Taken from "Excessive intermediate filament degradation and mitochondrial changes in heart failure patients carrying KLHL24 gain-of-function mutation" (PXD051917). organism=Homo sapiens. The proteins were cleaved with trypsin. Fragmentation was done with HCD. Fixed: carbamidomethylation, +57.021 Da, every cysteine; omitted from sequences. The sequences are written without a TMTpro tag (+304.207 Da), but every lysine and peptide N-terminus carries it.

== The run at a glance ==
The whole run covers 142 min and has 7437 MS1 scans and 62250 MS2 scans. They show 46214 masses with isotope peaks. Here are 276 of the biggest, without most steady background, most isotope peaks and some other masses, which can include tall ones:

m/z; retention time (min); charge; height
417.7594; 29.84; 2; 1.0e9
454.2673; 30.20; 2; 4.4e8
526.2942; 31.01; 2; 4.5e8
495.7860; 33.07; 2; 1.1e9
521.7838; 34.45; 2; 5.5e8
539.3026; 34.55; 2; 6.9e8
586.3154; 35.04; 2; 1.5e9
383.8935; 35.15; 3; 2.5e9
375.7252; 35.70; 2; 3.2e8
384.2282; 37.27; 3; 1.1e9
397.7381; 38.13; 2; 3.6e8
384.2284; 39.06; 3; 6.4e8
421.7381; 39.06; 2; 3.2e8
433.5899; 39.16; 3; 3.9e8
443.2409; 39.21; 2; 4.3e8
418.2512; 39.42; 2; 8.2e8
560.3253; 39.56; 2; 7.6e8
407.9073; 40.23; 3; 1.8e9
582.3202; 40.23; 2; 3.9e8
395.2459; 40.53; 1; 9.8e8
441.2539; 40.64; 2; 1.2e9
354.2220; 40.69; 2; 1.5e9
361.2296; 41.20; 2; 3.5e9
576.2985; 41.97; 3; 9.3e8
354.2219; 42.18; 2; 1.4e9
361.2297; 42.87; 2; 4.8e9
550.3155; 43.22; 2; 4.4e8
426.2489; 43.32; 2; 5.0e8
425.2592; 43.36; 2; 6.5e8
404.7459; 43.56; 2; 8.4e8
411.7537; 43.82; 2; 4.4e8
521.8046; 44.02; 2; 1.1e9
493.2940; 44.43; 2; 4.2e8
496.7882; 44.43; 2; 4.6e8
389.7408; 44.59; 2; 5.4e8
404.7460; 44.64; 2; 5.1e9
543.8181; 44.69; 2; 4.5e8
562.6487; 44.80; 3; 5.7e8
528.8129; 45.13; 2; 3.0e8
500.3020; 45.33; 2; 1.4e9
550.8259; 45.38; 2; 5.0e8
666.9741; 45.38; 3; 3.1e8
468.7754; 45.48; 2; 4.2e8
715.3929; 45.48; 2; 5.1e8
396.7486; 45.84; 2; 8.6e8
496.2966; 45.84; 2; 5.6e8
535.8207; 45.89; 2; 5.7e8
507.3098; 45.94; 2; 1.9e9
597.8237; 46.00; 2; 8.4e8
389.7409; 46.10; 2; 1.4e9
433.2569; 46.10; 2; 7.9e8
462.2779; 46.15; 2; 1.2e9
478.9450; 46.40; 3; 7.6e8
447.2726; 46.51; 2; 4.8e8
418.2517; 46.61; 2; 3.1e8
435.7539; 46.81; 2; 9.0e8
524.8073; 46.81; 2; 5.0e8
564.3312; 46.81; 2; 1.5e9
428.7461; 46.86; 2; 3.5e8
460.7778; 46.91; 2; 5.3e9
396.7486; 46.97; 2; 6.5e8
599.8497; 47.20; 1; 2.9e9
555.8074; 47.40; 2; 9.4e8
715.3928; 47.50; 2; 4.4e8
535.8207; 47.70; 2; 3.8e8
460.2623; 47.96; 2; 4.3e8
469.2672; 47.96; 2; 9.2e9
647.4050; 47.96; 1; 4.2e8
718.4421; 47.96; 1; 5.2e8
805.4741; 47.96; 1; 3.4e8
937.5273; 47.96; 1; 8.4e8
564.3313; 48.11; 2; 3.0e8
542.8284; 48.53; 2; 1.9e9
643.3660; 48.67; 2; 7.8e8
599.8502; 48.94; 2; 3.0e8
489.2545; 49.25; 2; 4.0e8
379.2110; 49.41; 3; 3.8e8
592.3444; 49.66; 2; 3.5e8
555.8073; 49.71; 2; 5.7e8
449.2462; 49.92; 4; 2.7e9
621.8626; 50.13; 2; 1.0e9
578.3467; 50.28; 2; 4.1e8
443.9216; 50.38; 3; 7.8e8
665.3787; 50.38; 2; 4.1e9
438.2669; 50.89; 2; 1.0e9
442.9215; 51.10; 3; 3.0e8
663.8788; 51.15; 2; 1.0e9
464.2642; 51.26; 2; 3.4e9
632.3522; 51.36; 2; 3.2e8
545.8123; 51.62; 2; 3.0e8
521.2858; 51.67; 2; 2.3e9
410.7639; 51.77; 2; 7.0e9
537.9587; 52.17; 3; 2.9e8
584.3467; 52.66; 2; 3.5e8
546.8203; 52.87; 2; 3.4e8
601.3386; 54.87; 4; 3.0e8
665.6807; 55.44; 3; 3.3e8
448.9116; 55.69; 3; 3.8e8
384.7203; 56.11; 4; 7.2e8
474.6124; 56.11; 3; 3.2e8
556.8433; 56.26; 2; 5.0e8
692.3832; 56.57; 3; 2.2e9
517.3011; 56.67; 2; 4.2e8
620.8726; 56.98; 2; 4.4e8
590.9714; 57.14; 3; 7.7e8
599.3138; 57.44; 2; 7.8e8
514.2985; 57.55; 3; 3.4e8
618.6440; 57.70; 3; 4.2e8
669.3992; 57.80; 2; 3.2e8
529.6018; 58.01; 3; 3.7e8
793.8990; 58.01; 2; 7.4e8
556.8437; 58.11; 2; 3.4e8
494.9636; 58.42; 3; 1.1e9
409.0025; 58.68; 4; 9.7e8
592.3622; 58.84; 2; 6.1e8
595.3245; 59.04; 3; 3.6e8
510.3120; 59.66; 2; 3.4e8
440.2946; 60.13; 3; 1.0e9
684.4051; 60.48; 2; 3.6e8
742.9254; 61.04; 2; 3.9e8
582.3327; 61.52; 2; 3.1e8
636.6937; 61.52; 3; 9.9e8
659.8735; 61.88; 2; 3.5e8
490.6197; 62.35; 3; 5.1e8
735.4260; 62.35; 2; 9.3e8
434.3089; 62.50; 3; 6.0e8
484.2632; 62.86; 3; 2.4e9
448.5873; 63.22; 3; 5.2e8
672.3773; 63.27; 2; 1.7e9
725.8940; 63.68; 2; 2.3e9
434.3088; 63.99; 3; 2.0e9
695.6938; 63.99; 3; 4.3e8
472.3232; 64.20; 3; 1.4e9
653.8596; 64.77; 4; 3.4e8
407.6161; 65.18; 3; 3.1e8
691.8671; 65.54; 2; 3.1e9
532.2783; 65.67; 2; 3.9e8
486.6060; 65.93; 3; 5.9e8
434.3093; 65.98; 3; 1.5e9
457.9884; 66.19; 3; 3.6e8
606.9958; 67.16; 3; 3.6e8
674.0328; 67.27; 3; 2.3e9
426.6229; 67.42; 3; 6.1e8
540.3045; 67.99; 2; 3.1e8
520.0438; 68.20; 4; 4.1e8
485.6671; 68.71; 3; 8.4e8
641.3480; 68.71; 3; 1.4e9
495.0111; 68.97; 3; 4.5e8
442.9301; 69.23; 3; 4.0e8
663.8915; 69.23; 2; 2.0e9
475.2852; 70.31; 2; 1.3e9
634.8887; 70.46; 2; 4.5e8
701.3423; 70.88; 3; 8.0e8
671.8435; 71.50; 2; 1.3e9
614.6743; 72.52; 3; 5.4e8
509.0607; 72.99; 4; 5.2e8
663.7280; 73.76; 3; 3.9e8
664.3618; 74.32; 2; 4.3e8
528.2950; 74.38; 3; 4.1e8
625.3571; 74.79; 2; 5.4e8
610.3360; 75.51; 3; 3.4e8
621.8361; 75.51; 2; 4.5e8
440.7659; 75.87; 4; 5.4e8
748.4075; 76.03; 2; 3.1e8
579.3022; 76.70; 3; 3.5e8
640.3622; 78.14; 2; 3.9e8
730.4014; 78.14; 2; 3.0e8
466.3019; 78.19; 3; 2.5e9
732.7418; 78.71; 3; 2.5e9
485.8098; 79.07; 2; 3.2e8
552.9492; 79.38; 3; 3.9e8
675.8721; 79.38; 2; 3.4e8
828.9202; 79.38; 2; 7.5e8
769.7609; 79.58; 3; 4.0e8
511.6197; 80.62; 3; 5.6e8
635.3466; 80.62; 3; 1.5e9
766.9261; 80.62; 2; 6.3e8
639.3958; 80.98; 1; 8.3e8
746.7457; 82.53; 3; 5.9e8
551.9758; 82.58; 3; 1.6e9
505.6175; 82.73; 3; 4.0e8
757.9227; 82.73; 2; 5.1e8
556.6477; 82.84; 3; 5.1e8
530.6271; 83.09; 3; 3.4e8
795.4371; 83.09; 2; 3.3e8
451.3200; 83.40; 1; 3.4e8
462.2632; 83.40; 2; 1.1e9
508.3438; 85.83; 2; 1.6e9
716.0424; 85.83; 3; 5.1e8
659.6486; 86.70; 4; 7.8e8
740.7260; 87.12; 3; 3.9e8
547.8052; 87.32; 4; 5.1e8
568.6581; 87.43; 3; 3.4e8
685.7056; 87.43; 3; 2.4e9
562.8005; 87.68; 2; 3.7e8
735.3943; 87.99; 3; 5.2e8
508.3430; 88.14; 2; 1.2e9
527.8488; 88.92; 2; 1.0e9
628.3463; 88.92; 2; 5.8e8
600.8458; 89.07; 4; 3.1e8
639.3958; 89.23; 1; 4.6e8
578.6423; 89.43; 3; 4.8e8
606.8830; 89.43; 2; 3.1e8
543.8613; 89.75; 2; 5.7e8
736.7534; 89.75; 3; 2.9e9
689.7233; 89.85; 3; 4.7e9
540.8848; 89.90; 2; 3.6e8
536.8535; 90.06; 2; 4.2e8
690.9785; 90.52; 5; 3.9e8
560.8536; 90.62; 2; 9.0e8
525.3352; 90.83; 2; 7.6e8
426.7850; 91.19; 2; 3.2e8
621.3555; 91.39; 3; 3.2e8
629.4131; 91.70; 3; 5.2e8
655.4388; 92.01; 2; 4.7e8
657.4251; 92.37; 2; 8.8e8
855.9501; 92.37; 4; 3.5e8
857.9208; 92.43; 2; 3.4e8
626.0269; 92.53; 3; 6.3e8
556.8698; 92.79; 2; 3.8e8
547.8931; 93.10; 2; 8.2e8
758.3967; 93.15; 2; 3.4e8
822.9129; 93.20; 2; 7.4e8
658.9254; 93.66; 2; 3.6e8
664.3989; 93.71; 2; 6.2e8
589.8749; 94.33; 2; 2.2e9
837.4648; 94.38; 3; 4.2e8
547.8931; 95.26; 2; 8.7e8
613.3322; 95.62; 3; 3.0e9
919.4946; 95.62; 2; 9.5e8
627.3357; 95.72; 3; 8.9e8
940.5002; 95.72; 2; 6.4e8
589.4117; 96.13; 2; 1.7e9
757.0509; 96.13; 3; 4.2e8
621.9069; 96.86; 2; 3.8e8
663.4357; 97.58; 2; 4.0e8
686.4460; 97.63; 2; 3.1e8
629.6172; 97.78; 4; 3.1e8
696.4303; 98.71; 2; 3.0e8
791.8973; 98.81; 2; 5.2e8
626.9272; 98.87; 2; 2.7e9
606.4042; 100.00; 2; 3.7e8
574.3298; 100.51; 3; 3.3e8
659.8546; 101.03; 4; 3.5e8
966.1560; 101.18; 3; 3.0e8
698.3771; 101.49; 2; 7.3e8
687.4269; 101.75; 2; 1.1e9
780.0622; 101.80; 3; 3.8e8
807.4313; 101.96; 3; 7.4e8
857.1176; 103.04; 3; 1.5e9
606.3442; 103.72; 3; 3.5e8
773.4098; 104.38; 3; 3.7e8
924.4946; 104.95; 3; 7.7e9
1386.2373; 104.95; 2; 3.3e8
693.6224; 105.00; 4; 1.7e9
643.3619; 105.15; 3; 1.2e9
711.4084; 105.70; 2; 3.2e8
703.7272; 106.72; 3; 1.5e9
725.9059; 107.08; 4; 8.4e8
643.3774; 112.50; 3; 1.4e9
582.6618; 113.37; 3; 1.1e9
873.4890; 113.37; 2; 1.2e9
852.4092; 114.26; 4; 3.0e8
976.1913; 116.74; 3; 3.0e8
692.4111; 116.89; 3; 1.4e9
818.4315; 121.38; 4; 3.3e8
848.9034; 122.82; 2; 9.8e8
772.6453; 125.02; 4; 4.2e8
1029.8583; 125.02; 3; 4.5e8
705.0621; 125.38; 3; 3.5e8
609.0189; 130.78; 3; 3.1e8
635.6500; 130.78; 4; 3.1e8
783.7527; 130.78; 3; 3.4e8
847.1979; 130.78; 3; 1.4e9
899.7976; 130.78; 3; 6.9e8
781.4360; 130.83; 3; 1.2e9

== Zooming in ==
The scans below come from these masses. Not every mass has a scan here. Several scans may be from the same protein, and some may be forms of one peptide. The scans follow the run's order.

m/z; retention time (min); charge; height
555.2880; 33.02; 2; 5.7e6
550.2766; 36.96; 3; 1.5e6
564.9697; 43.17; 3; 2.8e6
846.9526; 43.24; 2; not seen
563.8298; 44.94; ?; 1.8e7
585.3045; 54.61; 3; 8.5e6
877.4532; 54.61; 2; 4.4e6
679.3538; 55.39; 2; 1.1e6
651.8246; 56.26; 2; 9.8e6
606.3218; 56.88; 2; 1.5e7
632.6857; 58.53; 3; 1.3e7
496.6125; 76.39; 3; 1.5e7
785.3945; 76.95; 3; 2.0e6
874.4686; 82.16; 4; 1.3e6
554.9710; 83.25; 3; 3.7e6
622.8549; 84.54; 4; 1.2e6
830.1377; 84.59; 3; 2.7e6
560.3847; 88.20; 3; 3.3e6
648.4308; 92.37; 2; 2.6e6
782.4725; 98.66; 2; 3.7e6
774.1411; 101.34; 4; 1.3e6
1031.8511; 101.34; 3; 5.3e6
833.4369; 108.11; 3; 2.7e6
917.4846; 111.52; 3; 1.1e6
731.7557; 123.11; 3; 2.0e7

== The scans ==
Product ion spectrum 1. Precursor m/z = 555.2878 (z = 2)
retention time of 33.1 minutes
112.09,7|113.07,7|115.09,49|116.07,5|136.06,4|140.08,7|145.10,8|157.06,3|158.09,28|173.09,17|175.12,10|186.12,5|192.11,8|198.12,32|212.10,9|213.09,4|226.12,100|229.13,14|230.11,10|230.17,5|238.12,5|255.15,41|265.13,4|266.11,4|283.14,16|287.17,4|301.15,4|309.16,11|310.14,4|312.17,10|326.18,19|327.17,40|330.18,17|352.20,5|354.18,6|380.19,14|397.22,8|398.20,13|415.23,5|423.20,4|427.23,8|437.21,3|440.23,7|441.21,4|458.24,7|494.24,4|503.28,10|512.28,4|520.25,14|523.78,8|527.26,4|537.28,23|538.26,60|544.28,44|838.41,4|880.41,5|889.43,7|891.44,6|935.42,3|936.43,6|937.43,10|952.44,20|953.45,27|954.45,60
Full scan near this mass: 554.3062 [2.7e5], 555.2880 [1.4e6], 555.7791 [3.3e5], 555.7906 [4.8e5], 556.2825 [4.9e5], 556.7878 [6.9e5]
Top candidate: TQCSGPR (prob. 90%)
From: Dipeptidyl peptidase 9 (DPP9, Q86TI2)
Peak annotations: 112.09 = immonium R-NH3, 158.09 = y1-NH3+, 175.12 = y1+, 255.15 = y2-NH3+, 312.17 = y3-NH3+, 838.41 = b5+

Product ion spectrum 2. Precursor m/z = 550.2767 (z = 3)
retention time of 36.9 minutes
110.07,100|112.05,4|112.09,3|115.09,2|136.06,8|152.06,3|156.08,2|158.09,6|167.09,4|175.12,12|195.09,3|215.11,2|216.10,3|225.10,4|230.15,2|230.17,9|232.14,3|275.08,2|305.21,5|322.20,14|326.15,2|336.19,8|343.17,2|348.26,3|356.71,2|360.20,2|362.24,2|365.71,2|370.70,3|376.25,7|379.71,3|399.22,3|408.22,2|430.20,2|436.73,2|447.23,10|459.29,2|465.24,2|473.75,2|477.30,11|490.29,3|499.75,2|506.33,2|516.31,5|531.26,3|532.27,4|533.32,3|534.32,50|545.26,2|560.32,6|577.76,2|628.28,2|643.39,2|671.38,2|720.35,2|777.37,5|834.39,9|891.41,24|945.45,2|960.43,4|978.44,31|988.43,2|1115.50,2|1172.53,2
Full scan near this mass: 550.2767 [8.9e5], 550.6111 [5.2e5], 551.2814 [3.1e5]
Top candidate: ATGHSGGGCISQGR (prob. 99%)
From: Ketosamine-3-kinase (FN3KRP, Q9HA64)
Peak annotations: 110.07 = immonium H, 112.09 = immonium R-NH3, 158.09 = y1-NH3+, 167.09 = int GH-CO, 175.12 = y1+, 195.09 = int GH, 215.11 = y2-NH3+, 216.10 = int SQ, 225.10 = int HS, 232.14 = y2+, 275.08 = int GGC, 305.21 = tag ion, 336.19 = b4++, 343.17 = y3-NH3+, 348.26 = a1+, 360.20 = y3+, 370.70 = b5-H2O++, 376.25 = b1+, 379.71 = b5++, 399.22 = b6-H2O++, 408.22 = b6++, 430.20 = y4-NH3+, 436.73 = b7++, 447.23 = y4+, 459.29 = b2-H2O+, 465.24 = b8++, 477.30 = b2+, 506.33 = a3+, 516.31 = b3-H2O+, 534.32 = b3+, 545.26 = b9++, 560.32 = y5+, 577.76 = y12-H2O++, 628.28 = y13-H2O++, 643.39 = a4+, 671.38 = b4+, 720.35 = y6+, 777.37 = y7+, 834.39 = y8+, 891.41 = y9+, 960.43 = y10-H2O+, 978.44 = y10+, 1115.50 = y11+, 1172.53 = y12+

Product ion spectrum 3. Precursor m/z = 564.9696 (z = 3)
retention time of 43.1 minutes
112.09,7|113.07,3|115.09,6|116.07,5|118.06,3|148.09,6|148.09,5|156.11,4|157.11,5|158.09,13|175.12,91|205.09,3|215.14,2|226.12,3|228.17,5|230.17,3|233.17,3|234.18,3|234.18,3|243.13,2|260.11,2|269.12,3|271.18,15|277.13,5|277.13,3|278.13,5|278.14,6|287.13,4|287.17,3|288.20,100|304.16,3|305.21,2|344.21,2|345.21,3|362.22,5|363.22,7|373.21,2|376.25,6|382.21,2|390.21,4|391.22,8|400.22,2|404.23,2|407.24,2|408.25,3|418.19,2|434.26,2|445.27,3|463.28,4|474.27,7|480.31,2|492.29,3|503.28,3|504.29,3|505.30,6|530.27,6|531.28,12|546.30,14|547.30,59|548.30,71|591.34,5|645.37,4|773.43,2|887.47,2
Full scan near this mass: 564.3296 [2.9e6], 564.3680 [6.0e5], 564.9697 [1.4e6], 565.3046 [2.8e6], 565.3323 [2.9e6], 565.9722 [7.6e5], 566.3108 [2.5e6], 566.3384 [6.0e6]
Top candidate: ASQQSNQIQTQR (prob. 99%)
From: CTD small phosphatase-like protein 2 (CTDSPL2, Q05D32)
Peak annotations: 112.09 = immonium R-NH3, 157.11 = y1-H2O+, 158.09 = y1-NH3+, 175.12 = y1+, 305.21 = tag ion, 376.25 = b1+, 404.23 = y3+, 445.27 = b2-H2O+, 463.28 = b2+, 591.34 = b3+, 645.37 = y5+, 773.43 = y6+, 887.47 = y7+

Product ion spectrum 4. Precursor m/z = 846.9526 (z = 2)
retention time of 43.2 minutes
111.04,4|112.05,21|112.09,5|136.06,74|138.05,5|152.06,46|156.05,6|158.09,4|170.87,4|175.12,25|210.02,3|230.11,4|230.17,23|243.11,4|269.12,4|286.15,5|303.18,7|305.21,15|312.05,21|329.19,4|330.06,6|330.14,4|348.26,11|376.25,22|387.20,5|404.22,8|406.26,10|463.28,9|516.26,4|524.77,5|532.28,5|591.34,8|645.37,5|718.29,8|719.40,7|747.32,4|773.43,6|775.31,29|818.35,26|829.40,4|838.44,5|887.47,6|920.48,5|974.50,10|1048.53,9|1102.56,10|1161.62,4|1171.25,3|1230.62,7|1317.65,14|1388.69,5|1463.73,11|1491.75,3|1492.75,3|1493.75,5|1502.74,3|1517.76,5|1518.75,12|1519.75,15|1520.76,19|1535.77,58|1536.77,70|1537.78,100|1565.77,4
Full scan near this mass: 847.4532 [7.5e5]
The same neutral mass as scan 3, in a different charge state and at about the same time. Shared peaks include that scan's b1+, b2+, b3+, y1+, y3+, y5+, y6+ and y7+.
Top candidate: ASQQSNQIQTQR (prob. 99%)
From: CTD small phosphatase-like protein 2 (CTDSPL2, Q05D32)
Peak annotations: 112.09 = immonium R-NH3, 158.09 = y1-NH3+, 175.12 = y1+, 286.15 = y2-NH3+, 303.18 = y2+, 305.21 = tag ion, 330.14 = int QSN, 348.26 = a1+, 376.25 = b1+, 387.20 = y3-NH3+, 404.22 = y3+, 463.28 = b2+, 532.28 = y4+, 591.34 = b3+, 645.37 = y5+, 719.40 = b4+, 773.43 = y6+, 838.44 = precursor-NH3++, 887.47 = y7+, 920.48 = b6+, 974.50 = y8+, 1048.53 = b7+, 1102.56 = y9+, 1161.62 = b8+, 1230.62 = y10+, 1317.65 = y11+

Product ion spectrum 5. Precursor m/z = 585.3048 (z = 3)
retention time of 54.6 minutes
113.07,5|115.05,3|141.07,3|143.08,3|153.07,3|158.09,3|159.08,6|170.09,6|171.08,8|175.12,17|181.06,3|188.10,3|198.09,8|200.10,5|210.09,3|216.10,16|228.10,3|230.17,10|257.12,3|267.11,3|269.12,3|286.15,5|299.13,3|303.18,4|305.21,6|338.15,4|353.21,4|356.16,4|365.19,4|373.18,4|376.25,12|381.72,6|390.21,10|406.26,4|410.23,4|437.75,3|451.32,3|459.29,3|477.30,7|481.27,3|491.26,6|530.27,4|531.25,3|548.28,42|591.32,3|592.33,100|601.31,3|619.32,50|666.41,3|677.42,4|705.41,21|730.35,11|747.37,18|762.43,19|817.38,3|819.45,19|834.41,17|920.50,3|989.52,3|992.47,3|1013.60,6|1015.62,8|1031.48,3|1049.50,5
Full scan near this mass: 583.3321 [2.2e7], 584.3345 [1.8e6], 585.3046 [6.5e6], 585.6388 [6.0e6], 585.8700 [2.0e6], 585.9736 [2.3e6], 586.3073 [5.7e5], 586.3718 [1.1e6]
Top candidate: ATDLGGTSQAGTSQR (prob. 99%)
From: Zinc finger CCCH-type antiviral protein 1 (ZC3HAV1, Q7Z2W4)
Peak annotations: 115.05 = int GG, 141.07 = int GT-H2O, 158.09 = y1-NH3+, 159.08 = int GT, 175.12 = y1+, 188.10 = int SQ-CO, 198.09 = int SQ-H2O, 200.10 = int QA, 216.10 = int SQ, 257.12 = int QAG, 286.15 = y2-NH3+, 303.18 = y2+, 305.21 = tag ion, 365.19 = y7-H2O++, 373.18 = y3-NH3+, 376.25 = b1+, 390.21 = y3+, 459.29 = b2-H2O+, 477.30 = b2+, 491.26 = y4+, 530.27 = y5-H2O+, 531.25 = y5-NH3+, 548.28 = y5+, 592.33 = b3+, 601.31 = y6-H2O+, 619.32 = y6+, 677.42 = a4+, 705.41 = b4+, 730.35 = y7-NH3+, 747.37 = y7+, 762.43 = b5+, 817.38 = y8-NH3+, 819.45 = b6+, 834.41 = y8+, 920.50 = b7+, 989.52 = b8-H2O+, 992.47 = y10+, 1031.48 = y11-H2O+, 1049.50 = y11+

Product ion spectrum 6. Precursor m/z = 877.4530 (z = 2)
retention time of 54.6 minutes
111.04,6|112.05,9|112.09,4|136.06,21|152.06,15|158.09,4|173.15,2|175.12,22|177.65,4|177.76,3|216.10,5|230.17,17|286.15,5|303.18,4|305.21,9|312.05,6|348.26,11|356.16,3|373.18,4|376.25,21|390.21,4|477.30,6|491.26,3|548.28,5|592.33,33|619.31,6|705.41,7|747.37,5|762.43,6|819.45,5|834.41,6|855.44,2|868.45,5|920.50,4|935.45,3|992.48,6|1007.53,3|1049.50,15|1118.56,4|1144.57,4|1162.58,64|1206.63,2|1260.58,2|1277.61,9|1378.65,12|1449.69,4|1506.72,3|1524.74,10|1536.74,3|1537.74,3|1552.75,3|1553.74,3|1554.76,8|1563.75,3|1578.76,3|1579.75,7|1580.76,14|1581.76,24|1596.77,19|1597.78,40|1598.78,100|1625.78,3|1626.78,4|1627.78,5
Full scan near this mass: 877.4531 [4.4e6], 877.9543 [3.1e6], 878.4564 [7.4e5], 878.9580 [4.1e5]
The same neutral mass as scan 5, at another charge and at about the same time. Shared peaks include that scan's y3+, y4+, y5+, y6+, y7+, y8+, y10+ and y11+.
Top candidate: ATDLGGTSQAGTSQR (prob. 99%)
From: Zinc finger CCCH-type antiviral protein 1 (ZC3HAV1, Q7Z2W4)
Peak annotations: 112.09 = immonium R-NH3, 158.09 = y1-NH3+, 175.12 = y1+, 216.10 = int SQ, 286.15 = y2-NH3+, 303.18 = y2+, 305.21 = tag ion, 348.26 = a1+, 373.18 = y3-NH3+, 376.25 = b1+, 390.21 = y3+, 477.30 = b2+, 491.26 = y4+, 548.28 = y5+, 592.33 = b3+, 619.31 = y6+, 705.41 = b4+, 747.37 = y7+, 762.43 = b5+, 819.45 = b6+, 834.41 = y8+, 868.45 = precursor-H2O++, 920.50 = b7+, 935.45 = y9+, 992.48 = y10+, 1007.53 = b8+, 1049.50 = y11+, 1118.56 = b9-NH3+, 1144.57 = y12-H2O+, 1162.58 = y12+, 1206.63 = b10+, 1260.58 = y13-NH3+, 1277.61 = y13+, 1378.65 = y14+

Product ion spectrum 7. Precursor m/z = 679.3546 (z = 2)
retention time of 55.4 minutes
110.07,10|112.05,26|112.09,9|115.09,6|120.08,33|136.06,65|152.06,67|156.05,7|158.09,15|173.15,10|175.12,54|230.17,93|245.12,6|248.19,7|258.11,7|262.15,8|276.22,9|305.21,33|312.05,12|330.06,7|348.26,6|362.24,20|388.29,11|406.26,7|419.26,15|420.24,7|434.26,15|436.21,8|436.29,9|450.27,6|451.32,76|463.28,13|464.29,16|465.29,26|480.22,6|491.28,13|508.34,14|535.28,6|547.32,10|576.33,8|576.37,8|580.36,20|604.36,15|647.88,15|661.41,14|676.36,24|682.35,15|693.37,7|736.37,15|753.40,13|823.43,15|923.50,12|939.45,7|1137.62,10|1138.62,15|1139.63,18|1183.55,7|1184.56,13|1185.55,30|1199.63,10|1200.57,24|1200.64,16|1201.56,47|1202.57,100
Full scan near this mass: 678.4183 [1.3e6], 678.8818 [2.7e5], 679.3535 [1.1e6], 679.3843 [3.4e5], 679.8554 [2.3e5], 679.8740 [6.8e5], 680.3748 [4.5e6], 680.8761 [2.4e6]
Top candidate: NQEFVSSSR (prob. 99%)
From: Glutamine and serine-rich protein 1 (QSER1, Q2KHR3)
Peak annotations: 112.09 = immonium R-NH3, 120.08 = immonium F, 158.09 = y1-NH3+, 175.12 = y1+, 245.12 = y2-NH3+, 262.15 = y2+, 305.21 = tag ion, 419.26 = b1+, 436.21 = y4+, 535.28 = y5+, 547.32 = b2+, 676.36 = b3+, 682.35 = y6+, 823.43 = b4+, 939.45 = y8+

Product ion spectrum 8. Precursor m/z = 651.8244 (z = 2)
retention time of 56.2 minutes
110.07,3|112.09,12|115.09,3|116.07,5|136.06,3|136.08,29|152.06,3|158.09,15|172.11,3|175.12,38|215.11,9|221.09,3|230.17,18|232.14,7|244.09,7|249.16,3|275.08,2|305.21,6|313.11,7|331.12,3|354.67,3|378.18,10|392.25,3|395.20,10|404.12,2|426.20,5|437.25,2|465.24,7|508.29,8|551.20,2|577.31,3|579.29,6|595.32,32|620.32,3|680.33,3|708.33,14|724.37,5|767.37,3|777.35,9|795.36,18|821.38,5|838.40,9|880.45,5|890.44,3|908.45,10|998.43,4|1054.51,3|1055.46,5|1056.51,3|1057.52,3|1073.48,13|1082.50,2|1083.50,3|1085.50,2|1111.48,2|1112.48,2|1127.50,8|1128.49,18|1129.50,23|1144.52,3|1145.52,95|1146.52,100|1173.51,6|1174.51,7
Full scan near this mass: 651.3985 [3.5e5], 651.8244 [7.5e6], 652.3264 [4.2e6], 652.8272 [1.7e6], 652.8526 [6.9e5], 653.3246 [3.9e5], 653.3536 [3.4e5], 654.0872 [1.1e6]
Top candidate: CNESLYGR (prob. 99%)
From: Four and a half LIM domains protein 3 (FHL3, Q13643)
Peak annotations: 112.09 = immonium R-NH3, 136.08 = immonium Y, 158.09 = y1-NH3+, 175.12 = y1+, 215.11 = y2-NH3+, 232.14 = y2+, 305.21 = tag ion, 313.11 = int NES-H2O, 331.12 = int NES, 378.18 = y3-NH3+, 395.20 = y3+, 437.25 = a1+, 465.24 = b1+, 508.29 = y4+, 577.31 = y5-H2O+, 579.29 = b2+, 595.32 = y5+, 680.33 = a3+, 708.33 = b3+, 724.37 = y6+, 767.37 = a4+, 777.35 = b4-H2O+, 795.36 = b4+, 821.38 = y7-NH3+, 838.40 = y7+, 880.45 = a5+, 890.44 = b5-H2O+, 908.45 = b5+

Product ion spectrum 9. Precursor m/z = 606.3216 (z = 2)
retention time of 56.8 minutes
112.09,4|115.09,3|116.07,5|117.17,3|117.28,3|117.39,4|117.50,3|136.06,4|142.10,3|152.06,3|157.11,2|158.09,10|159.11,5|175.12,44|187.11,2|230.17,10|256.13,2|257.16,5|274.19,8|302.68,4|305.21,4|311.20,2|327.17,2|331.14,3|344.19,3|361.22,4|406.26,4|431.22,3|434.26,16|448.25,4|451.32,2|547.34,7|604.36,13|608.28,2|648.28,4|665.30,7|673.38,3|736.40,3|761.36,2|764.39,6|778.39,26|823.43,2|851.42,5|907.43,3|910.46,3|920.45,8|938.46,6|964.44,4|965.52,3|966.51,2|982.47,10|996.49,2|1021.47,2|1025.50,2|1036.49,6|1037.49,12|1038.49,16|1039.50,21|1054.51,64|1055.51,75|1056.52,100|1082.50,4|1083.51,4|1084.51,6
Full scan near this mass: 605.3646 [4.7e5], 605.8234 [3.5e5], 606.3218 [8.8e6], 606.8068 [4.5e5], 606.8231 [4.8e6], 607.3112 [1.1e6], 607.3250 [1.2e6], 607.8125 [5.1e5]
Top candidate: ELGCSSVR (prob. 99%)
From: Ketosamine-3-kinase (FN3KRP, Q9HA64)
Peak annotations: 112.09 = immonium R-NH3, 157.11 = y1-H2O+, 158.09 = y1-NH3+, 175.12 = y1+, 257.16 = y2-NH3+, 274.19 = y2+, 305.21 = tag ion, 331.14 = int LGC, 344.19 = y3-NH3+, 361.22 = y3+, 406.26 = a1+, 431.22 = y4-NH3+, 434.26 = b1+, 448.25 = y4+, 547.34 = b2+, 604.36 = b3+, 608.28 = y5+, 648.28 = y6-NH3+, 665.30 = y6+, 736.40 = a4+, 761.36 = y7-NH3+, 764.39 = b4+, 778.39 = y7+, 823.43 = a5+, 851.42 = b5+, 910.46 = a6+, 920.45 = b6-H2O+, 938.46 = b6+

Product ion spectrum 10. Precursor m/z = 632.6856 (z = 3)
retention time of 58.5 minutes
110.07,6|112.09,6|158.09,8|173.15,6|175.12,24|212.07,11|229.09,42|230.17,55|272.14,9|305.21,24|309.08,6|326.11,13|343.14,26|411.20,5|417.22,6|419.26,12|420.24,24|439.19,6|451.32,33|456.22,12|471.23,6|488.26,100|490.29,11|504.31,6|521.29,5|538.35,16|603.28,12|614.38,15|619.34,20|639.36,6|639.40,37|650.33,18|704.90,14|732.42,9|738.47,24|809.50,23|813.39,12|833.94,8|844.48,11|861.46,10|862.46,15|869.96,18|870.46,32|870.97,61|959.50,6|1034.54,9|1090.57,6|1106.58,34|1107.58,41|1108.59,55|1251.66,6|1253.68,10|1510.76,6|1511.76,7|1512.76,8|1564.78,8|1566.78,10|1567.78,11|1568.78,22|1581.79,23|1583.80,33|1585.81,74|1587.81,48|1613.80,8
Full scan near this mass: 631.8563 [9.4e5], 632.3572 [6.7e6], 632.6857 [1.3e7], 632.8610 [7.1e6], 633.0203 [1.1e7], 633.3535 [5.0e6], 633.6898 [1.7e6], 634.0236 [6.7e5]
Top candidate: NAELEKDAQNR (prob. 99%)
From: Transcriptional regulator QRICH1 (QRICH1, Q2TAL8)
Peak annotations: 112.09 = immonium R-NH3, 158.09 = y1-NH3+, 175.12 = y1+, 272.14 = y2-NH3+, 305.21 = tag ion, 417.22 = y3+, 419.26 = b1+, 471.23 = y4-NH3+, 488.26 = y4+, 490.29 = b2+, 603.28 = y5+, 619.34 = b3+, 639.36 = y8++, 704.90 = b7++, 732.42 = b4+, 861.46 = b5+

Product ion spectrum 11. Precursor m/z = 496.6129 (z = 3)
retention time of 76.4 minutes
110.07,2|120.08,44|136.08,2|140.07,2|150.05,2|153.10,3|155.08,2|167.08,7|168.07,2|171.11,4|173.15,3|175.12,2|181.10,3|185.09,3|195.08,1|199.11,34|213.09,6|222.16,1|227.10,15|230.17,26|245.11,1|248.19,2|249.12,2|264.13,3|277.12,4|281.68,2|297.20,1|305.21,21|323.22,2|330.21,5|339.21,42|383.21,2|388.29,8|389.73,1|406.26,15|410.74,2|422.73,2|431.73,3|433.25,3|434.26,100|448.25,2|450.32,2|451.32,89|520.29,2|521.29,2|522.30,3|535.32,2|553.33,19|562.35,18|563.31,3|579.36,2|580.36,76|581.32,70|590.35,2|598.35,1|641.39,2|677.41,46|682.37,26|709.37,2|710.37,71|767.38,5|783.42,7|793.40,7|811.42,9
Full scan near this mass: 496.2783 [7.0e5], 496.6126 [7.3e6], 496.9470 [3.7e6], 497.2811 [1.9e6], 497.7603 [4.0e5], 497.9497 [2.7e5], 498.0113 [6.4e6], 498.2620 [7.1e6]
Top candidate: EFETPEK (prob. 99%)
From: Nucleolar protein 58 (NOP58, Q9Y2X3)
Peak annotations: 120.08 = immonium F, 171.11 = int TP-CO, 181.10 = int TP-H2O, 199.11 = int TP, 227.10 = int PE, 249.12 = int FE-CO, 277.12 = int FE, 281.68 = y2-H2O++, 305.21 = tag ion, 330.21 = y3-H2O++, 339.21 = y3++, 389.73 = y4++, 406.26 = a1+, 434.26 = b1+, 451.32 = y1+, 553.33 = a2+, 562.35 = y2-H2O+, 563.31 = b2-H2O+, 580.36 = y2+, 581.32 = b2+, 677.41 = y3+, 682.37 = a3+, 710.37 = b3+, 783.42 = a4+, 793.40 = b4-H2O+, 811.42 = b4+

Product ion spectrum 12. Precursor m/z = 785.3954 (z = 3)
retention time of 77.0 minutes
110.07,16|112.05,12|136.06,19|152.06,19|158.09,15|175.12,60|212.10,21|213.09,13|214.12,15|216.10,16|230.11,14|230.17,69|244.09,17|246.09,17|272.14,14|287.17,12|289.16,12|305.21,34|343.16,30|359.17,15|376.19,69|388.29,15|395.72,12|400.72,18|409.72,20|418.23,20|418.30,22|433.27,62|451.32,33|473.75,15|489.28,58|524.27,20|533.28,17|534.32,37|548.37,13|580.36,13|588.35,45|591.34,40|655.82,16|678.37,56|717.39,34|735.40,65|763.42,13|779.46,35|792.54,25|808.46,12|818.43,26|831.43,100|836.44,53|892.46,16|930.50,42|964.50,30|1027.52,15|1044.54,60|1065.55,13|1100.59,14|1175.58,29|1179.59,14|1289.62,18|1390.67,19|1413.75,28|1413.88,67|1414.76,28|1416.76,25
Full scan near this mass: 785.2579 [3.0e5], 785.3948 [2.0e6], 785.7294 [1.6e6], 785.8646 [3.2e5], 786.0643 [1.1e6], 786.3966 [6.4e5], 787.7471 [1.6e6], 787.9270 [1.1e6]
Top candidate: QTGSGTQTNMNVNEVISNR (prob. 99%)
From: Fumarate hydratase, mitochondrial (FH, P07954)
Peak annotations: 158.09 = y1-NH3+, 175.12 = y1+, 212.10 = int TQ-H2O, 214.12 = int NV, 216.10 = int TN, 230.11 = int TQ, 244.09 = int NE, 246.09 = int NM, 272.14 = y2-NH3+, 289.16 = y2+, 305.21 = tag ion, 343.16 = int VNE, 359.17 = y3-NH3+, 376.19 = y3+, 433.27 = b1+, 489.28 = y4+, 534.32 = b2+, 588.35 = y5+, 591.34 = b3+, 678.37 = b4+, 717.39 = y6+, 735.40 = b5+, 818.43 = b6-H2O+, 831.43 = y7+, 836.44 = b6+, 930.50 = y8+, 964.50 = b7+, 1027.52 = y9-NH3+, 1044.54 = y9+, 1065.55 = b8+, 1175.58 = y10+, 1179.59 = b9+, 1289.62 = y11+, 1390.67 = y12+

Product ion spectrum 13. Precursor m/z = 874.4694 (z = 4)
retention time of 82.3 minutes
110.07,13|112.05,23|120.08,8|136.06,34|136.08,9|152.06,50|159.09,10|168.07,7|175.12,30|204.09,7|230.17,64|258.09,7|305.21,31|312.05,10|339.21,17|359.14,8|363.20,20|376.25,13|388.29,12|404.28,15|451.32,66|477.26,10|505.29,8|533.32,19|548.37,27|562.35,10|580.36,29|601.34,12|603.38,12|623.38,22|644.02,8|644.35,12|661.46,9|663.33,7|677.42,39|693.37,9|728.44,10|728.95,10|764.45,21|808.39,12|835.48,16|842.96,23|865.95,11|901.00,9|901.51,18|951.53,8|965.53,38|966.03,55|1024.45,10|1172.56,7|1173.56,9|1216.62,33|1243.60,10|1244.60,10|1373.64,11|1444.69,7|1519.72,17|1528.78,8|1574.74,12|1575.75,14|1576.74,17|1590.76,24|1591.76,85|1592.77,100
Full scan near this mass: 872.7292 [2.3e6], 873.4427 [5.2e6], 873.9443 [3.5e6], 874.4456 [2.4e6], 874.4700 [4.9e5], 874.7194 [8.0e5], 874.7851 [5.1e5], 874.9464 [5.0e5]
Top candidate: HIKEEPLSEEEPCTSTAIASPEK (prob. 90%)
From: Nucleolar protein 58 (NOP58, Q9Y2X3)
Peak annotations: 110.07 = immonium H, 305.21 = tag ion, 339.21 = y3++, 359.14 = int PCT, 451.32 = y1+, 562.35 = y2-H2O+, 580.36 = y2+, 623.38 = b5++, 644.02 = b11+++, 644.35 = b11+++ 13C, 677.42 = y3+, 728.44 = b7++, 728.95 = b7++ 13C, 764.45 = y4+, 835.48 = y5+, 901.00 = b10++, 901.51 = b10++ 13C, 965.53 = b11++, 966.03 = b11++ 13C

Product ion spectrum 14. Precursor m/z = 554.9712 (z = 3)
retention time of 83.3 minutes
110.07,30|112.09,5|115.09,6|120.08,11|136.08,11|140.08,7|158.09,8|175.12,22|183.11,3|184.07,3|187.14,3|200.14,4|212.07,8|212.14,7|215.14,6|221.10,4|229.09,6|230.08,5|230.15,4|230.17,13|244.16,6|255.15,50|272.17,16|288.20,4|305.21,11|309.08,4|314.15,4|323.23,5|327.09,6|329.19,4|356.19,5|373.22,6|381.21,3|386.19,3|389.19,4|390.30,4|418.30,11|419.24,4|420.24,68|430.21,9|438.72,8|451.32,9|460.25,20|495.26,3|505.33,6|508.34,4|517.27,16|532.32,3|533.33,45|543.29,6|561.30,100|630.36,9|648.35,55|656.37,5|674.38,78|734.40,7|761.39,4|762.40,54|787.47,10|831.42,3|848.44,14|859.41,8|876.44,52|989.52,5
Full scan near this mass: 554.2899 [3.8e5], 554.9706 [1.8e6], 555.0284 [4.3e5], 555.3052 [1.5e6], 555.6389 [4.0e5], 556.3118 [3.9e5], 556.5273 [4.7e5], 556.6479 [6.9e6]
Top candidate: DIDNNLITSTPR (prob. 99%)
From: CTD small phosphatase-like protein 2 (CTDSPL2, Q05D32)
Peak annotations: 112.09 = immonium R-NH3, 158.09 = y1-NH3+, 175.12 = y1+, 187.14 = int IT-CO, 215.14 = int IT, 229.09 = int NN, 230.08 = int DN, 255.15 = y2-NH3+, 272.17 = y2+, 305.21 = tag ion, 356.19 = y3-NH3+, 373.22 = y3+, 420.24 = b1+, 460.25 = y4+, 505.33 = a2+, 533.33 = b2+, 543.29 = y5-H2O+, 561.30 = y5+, 648.35 = b3+, 656.37 = y6-H2O+, 674.38 = y6+, 734.40 = a4+, 762.40 = b4+, 787.47 = y7+, 848.44 = a5+, 859.41 = b5-NH3+, 876.44 = b5+, 989.52 = b6+

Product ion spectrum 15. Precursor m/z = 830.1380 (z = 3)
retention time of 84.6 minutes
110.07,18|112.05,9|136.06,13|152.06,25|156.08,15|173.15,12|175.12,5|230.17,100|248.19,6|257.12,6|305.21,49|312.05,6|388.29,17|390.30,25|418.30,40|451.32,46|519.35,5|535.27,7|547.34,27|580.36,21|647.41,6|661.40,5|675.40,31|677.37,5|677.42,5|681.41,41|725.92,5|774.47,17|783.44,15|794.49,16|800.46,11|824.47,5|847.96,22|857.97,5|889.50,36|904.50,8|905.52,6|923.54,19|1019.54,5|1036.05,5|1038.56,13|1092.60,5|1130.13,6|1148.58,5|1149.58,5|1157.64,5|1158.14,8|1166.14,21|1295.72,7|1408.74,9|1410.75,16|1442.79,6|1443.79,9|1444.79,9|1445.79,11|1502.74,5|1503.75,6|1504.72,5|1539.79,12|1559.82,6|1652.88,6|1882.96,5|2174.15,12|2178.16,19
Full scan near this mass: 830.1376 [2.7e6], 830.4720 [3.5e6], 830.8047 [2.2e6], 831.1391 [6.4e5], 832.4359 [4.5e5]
Top candidate: IEQVDKEDEITEK (prob. 99%)
From: Nucleolar protein 58 (NOP58, Q9Y2X3)
Peak annotations: 305.21 = tag ion, 390.30 = a1+, 418.30 = b1+, 451.32 = y1+, 519.35 = a2+, 547.34 = b2+, 580.36 = y2+, 647.41 = a3+, 661.40 = b6++, 675.40 = b3+, 681.41 = y3+, 725.92 = b7++, 774.47 = b4+, 783.44 = b8++, 794.49 = y4+, 800.46 = y8++, 824.47 = precursor-NH3+++, 847.96 = b9++, 857.97 = y9++, 889.50 = b5+, 904.50 = b10++, 905.52 = y5-H2O+, 923.54 = y5+, 1019.54 = b12++, 1036.05 = y12++, 1038.56 = y6+

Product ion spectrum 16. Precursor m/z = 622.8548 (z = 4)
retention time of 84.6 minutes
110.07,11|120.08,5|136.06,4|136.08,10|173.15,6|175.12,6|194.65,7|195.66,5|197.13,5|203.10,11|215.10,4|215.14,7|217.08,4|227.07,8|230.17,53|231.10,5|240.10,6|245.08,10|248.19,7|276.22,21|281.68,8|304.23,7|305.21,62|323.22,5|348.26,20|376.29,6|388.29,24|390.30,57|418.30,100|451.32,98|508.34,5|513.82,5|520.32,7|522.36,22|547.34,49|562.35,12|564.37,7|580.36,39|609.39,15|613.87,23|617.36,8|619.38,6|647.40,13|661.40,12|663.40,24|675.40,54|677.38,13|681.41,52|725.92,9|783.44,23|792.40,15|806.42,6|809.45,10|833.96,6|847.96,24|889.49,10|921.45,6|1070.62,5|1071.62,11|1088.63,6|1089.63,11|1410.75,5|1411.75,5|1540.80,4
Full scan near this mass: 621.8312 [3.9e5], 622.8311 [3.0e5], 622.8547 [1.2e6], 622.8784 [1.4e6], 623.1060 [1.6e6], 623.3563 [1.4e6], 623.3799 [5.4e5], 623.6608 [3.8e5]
The same neutral mass as scan 15, in a different charge state and at about the same time. Shared peaks include that scan's b5+, b6++, b7++, b8++, b9++, y1+, y2+ and y3+.
Top candidate: IEQVDKEDEITEK (prob. 99%)
From: Nucleolar protein 58 (NOP58, Q9Y2X3)
Peak annotations: 197.13 = int IT-H2O, 203.10 = int TE-CO, 215.10 = int VD, 215.14 = int IT, 217.08 = int ED-CO, 227.07 = int ED-H2O, 231.10 = int TE, 245.08 = int ED, 281.68 = y2-H2O++, 305.21 = tag ion, 390.30 = a1+, 418.30 = b1+, 451.32 = y1+, 547.34 = b2+, 562.35 = y2-H2O+, 580.36 = y2+, 647.40 = a3+, 661.40 = b6++, 663.40 = y3-H2O+, 675.40 = b3+, 677.38 = int DKE, 681.41 = y3+, 725.92 = b7++, 783.44 = b8++, 792.40 = int DKED, 806.42 = int KEDE, 847.96 = b9++, 889.49 = b5+

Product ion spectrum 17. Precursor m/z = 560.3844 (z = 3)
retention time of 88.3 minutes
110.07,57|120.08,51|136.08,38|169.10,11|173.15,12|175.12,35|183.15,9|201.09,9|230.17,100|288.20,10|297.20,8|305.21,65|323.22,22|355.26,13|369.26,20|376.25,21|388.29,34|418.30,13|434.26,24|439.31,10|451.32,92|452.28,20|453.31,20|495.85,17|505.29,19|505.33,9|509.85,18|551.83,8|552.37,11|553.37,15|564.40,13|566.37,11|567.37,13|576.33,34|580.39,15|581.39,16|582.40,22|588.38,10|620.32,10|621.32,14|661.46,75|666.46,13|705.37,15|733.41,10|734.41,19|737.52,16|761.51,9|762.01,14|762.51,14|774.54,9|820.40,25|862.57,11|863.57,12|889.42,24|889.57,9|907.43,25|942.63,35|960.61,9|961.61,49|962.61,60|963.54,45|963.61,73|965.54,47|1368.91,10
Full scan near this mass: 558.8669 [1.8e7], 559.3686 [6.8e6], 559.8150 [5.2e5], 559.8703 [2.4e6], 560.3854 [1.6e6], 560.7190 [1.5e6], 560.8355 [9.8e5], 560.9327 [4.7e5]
Top candidate: KPALPLK (prob. 99%)
From: CTD small phosphatase-like protein 2 (CTDSPL2, Q05D32)
Peak annotations: 305.21 = tag ion, 369.26 = b1++, 451.32 = y1+, 453.31 = b3++, 509.85 = b4++, 564.40 = y2+, 661.46 = y3+, 737.52 = b1+, 774.54 = y4+, 942.63 = y6+

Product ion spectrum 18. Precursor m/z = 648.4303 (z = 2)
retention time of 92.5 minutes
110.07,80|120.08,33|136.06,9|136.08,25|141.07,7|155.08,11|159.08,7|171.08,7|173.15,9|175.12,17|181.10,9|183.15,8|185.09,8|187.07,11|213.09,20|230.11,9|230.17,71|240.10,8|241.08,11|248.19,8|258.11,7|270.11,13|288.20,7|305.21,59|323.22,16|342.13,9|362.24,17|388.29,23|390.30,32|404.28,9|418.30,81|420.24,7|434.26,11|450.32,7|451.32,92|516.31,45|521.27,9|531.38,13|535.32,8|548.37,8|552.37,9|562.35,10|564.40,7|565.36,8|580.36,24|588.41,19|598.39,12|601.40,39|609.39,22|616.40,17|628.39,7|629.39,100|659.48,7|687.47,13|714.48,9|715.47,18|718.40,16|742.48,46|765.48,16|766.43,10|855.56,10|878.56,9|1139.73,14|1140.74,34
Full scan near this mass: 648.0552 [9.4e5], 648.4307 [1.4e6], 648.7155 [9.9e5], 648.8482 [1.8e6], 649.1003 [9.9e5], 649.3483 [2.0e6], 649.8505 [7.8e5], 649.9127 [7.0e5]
Top candidate: LIGVGTK (prob. 60%); LLGVGTK (prob. 40%)
From: Eukaryotic translation initiation factor 2 subunit 3 (EIF2S3, P41091) (or a close relative)
Peak annotations, taking the likeliest candidate: 305.21 = tag ion, 390.30 = a1+, 418.30 = b1+, 451.32 = y1+, 531.38 = b2+, 552.37 = y2+, 588.41 = b3+, 609.39 = y3+, 659.48 = a4+, 687.47 = b4+, 765.48 = y5+, 878.56 = y6+

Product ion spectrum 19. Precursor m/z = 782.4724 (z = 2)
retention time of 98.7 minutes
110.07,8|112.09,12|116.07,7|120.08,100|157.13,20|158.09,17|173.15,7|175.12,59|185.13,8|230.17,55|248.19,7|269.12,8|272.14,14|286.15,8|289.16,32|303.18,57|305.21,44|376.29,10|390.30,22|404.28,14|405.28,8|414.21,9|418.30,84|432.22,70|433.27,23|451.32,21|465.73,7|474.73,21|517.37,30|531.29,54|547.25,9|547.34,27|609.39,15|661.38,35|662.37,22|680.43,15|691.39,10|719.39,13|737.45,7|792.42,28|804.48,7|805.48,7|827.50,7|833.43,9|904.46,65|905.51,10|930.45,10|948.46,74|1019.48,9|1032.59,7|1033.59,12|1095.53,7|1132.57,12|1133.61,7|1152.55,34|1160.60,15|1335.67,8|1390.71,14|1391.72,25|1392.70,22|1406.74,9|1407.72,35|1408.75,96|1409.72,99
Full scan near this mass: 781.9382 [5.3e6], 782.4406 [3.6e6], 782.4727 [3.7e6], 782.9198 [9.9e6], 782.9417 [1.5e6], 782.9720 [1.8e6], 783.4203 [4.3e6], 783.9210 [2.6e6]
Top candidate: LVYFQGTK (prob. 65%); LVYKYNR (prob. 35%)
From: Dipeptidyl peptidase 9 (DPP9, Q86TI2), if the peptide is right
Peak annotations, taking the likeliest candidate: 120.08 = immonium F, 305.21 = tag ion, 390.30 = a1+, 418.30 = b1+, 451.32 = y1+, 517.37 = b2+, 609.39 = y3+, 680.43 = b3+, 737.45 = y4+, 827.50 = b4+
Probable second peptide in the scan: QLDMILDEQR, charge 2, m/z 782.92; its peaks: 175.12 = y1+, 303.18 = y2+, 432.22 = y3+, 547.25 = y4+, 661.38 = b3+, 792.42 = b4+, 904.46 = y7+, 905.51 = b5+, 1019.48 = y8+, 1132.57 = y9+

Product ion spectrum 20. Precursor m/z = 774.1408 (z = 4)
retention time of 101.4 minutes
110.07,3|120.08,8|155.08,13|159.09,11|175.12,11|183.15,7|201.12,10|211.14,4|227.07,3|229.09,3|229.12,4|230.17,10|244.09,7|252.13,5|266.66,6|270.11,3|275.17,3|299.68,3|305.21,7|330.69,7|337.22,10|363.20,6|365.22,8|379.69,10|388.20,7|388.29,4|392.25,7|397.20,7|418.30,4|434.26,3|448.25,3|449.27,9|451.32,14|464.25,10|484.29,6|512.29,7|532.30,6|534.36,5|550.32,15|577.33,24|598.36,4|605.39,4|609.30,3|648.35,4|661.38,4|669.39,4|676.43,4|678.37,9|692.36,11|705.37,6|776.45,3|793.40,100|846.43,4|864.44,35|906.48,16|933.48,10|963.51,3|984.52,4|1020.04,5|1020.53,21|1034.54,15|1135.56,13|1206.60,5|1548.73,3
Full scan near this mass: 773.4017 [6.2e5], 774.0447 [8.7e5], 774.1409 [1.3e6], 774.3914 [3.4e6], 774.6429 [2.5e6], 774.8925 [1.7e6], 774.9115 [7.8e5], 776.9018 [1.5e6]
Top candidate: SGTQDIQPGPLFNNNADGVATDITSTR (prob. 99%)
From: Zinc finger CCCH-type antiviral protein 1 (ZC3HAV1, Q7Z2W4)
Peak annotations: 120.08 = immonium F, 155.08 = int PG, 175.12 = y1+, 183.15 = int PL-CO, 201.12 = int DI-CO, 211.14 = int PL, 229.09 = int NN, 229.12 = int DI, 244.09 = int QD, 252.13 = int PGP, 305.21 = tag ion, 363.20 = y3+, 365.22 = int PGPL, 388.20 = y7-H2O++, 392.25 = b1+, 397.20 = y7++, 449.27 = b2+, 464.25 = y4+, 512.29 = int PGPLF, 532.30 = b3-H2O+, 550.32 = b3+, 577.33 = y5+, 678.37 = b4+, 692.36 = y6+, 793.40 = b5+, 846.43 = y8-H2O+, 864.44 = y8+, 906.48 = b6+, 963.51 = y9+, 1020.53 = y10+, 1034.54 = b7+, 1135.56 = y11+, 1206.60 = y12+, 1548.73 = y15+

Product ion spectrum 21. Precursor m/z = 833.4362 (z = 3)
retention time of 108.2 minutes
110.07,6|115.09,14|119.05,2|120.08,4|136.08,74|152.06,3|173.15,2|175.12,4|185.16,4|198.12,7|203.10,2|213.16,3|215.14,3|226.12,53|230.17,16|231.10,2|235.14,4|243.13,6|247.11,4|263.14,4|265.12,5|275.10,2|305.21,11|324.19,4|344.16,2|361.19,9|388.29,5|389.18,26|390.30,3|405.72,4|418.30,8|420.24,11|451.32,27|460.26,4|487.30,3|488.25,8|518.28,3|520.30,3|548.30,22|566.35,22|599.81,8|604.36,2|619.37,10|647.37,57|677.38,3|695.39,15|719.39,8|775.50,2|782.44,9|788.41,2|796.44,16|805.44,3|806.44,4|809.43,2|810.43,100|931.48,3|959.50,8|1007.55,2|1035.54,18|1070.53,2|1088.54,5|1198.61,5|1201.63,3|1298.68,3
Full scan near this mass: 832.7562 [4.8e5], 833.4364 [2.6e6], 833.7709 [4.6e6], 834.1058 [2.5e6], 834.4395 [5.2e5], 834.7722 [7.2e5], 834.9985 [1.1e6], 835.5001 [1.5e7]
Top candidate: DQVYPQYVIEYTEDK (prob. 99%)
From: Zinc finger CCCH-type antiviral protein 1 (ZC3HAV1, Q7Z2W4)
Peak annotations: 136.08 = immonium Y, 185.16 = int VI-CO, 198.12 = int PQ-CO, 203.10 = int TE-CO, 213.16 = int VI, 215.14 = int IE-CO, 226.12 = int PQ, 231.10 = int TE, 235.14 = int VY-CO, 243.13 = int IE, 247.11 = int YT-H2O, 263.14 = int VY, 265.12 = int YT, 305.21 = tag ion, 389.18 = int YPQ, 420.24 = b1+, 451.32 = y1+, 488.25 = int QVYP, 520.30 = a2+, 548.30 = b2+, 566.35 = y2+, 619.37 = a3+, 647.37 = b3+, 677.38 = y3-H2O+, 695.39 = y3+, 782.44 = a4+, 796.44 = y4+, 810.43 = b4+, 959.50 = y5+, 1007.55 = a6+, 1035.54 = b6+, 1070.53 = y6-H2O+, 1088.54 = y6+, 1198.61 = b7+, 1201.63 = y7+

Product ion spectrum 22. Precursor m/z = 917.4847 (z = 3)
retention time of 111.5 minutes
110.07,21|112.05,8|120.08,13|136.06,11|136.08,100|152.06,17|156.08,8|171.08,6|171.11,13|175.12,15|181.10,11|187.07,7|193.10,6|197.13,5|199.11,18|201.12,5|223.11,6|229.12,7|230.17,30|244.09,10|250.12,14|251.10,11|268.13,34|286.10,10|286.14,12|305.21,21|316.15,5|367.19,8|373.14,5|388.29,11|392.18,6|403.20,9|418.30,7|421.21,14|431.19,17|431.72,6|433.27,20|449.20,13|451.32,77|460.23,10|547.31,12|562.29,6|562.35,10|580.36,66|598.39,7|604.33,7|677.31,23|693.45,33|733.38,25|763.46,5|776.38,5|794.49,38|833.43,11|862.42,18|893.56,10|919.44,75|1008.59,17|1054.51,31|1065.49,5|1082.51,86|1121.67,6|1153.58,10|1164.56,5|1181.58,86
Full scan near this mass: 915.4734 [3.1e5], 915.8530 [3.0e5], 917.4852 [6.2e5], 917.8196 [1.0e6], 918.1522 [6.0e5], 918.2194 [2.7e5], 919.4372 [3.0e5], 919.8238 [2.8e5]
Top candidate: QNGEEGYVPTSYIDVTLEK (prob. 99%)
From: Formin-binding protein 1-like (FNBP1L, Q5T0N5)
Peak annotations: 136.08 = immonium Y, 171.11 = int PT-CO, 181.10 = int PT-H2O, 187.07 = int GE, 197.13 = int VP, 199.11 = int PT, 201.12 = int VT, 223.11 = int SY-CO, 229.12 = int ID, 251.10 = int SY, 268.13 = int PTS-H2O, 286.14 = int PTS, 305.21 = tag ion, 316.15 = int DVT, 373.14 = int GEEG, 392.18 = int YID, 433.27 = b1+, 449.20 = int EGYV, 451.32 = y1+, 547.31 = b2+, 562.29 = int PTSYI, 562.35 = y2-H2O+, 580.36 = y2+, 604.33 = b3+, 677.31 = int PTSYID, 693.45 = y3+, 733.38 = b4+, 794.49 = y4+, 862.42 = b5+, 893.56 = y5+, 919.44 = b6+, 1008.59 = y6+, 1054.51 = a7+, 1065.49 = b7-NH3+, 1082.51 = b7+, 1121.67 = y7+, 1153.58 = a8+, 1164.56 = b8-NH3+, 1181.58 = b8+

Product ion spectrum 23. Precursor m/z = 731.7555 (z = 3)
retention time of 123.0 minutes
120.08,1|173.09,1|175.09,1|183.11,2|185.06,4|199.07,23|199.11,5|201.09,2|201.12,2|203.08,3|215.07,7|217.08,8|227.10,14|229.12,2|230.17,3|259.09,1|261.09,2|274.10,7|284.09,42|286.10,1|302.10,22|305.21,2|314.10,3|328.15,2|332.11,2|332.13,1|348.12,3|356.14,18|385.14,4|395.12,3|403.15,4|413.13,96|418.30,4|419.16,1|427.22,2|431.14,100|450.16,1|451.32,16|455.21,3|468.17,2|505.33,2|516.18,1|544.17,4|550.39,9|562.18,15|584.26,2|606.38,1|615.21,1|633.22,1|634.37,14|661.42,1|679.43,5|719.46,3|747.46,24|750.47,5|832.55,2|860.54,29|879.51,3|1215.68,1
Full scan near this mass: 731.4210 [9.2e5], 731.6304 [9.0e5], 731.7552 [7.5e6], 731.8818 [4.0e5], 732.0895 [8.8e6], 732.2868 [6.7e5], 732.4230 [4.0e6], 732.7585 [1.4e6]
Top candidate: LSELLPEEVEAEVK (prob. 99%)
From: Nucleolar protein 58 (NOP58, Q9Y2X3)
Peak annotations: 305.21 = tag ion, 356.14 = int PEE, 418.30 = b1+, 451.32 = y1+, 455.21 = int PEEV, 505.33 = b2+, 550.39 = y2+, 584.26 = int PEEVE, 606.38 = a3+, 634.37 = b3+, 661.42 = y3-H2O+, 679.43 = y3+, 719.46 = a4+, 747.46 = b4+, 750.47 = y4+, 832.55 = a5+, 860.54 = b5+, 879.51 = y5+, 1215.68 = b8+

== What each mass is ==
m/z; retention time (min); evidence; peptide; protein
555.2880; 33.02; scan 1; TQCSGPR; DPP9
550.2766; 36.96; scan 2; ATGHSGGGCISQGR; FN3KRP
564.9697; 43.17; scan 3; ASQQSNQIQTQR; CTDSPL2
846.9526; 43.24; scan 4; ASQQSNQIQTQR; CTDSPL2
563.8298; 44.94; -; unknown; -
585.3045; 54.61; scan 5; ATDLGGTSQAGTSQR; ZC3HAV1
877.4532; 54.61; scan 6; ATDLGGTSQAGTSQR; ZC3HAV1
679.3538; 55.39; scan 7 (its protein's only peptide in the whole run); NQEFVSSSR; QSER1 (rests on one peptide)
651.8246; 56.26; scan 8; CNESLYGR; FHL3
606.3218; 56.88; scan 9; ELGCSSVR; FN3KRP
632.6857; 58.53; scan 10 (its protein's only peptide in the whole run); NAELEKDAQNR; QRICH1 (rests on one peptide)
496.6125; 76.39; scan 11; EFETPEK; NOP58
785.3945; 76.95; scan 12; QTGSGTQTNMNVNEVISNR; FH
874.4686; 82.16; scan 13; HIKEEPLSEEEPCTSTAIASPEK; NOP58
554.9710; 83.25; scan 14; DIDNNLITSTPR; CTDSPL2
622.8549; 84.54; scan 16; IEQVDKEDEITEK; NOP58
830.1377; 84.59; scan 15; IEQVDKEDEITEK; NOP58
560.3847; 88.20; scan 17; KPALPLK; CTDSPL2
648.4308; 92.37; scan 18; LIGVGTK (I or L uncertain); EIF2S3 (or a close relative)
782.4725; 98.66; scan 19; LVYFQGTK (uncertain); DPP9, if the peptide is right
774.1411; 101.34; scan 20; SGTQDIQPGPLFNNNADGVATDITSTR; ZC3HAV1
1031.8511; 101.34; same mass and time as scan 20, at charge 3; SGTQDIQPGPLFNNNADGVATDITSTR; ZC3HAV1
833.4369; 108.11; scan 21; DQVYPQYVIEYTEDK; ZC3HAV1
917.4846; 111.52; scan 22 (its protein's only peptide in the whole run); QNGEEGYVPTSYIDVTLEK; FNBP1L (rests on one peptide)
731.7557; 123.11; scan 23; LSELLPEEVEAEVK; NOP58

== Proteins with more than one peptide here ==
- Scans 2 and 9: 2 peptides of Ketosamine-3-kinase (FN3KRP, Q9HA64). These scans cover residues 8-29 of its 309 residues.
- Scans 3, 4, 14 and 17: 3 peptides of CTD small phosphatase-like protein 2 (CTDSPL2, Q05D32). These scans cover residues 8-19, 77-88 and 275-281 of its 466 residues.
- Scans 5, 6, 20 and 21: 3 peptides of Zinc finger CCCH-type antiviral protein 1 (ZC3HAV1, Q7Z2W4). These scans cover residues 315-329, 417-443 and 883-897 of its 902 residues.
- Scans 11, 13, 15, 16 and 23: 4 peptides of Nucleolar protein 58 (NOP58, Q9Y2X3). These scans cover residues 31-37, 222-235, 445-457 and 495-517 of its 529 residues.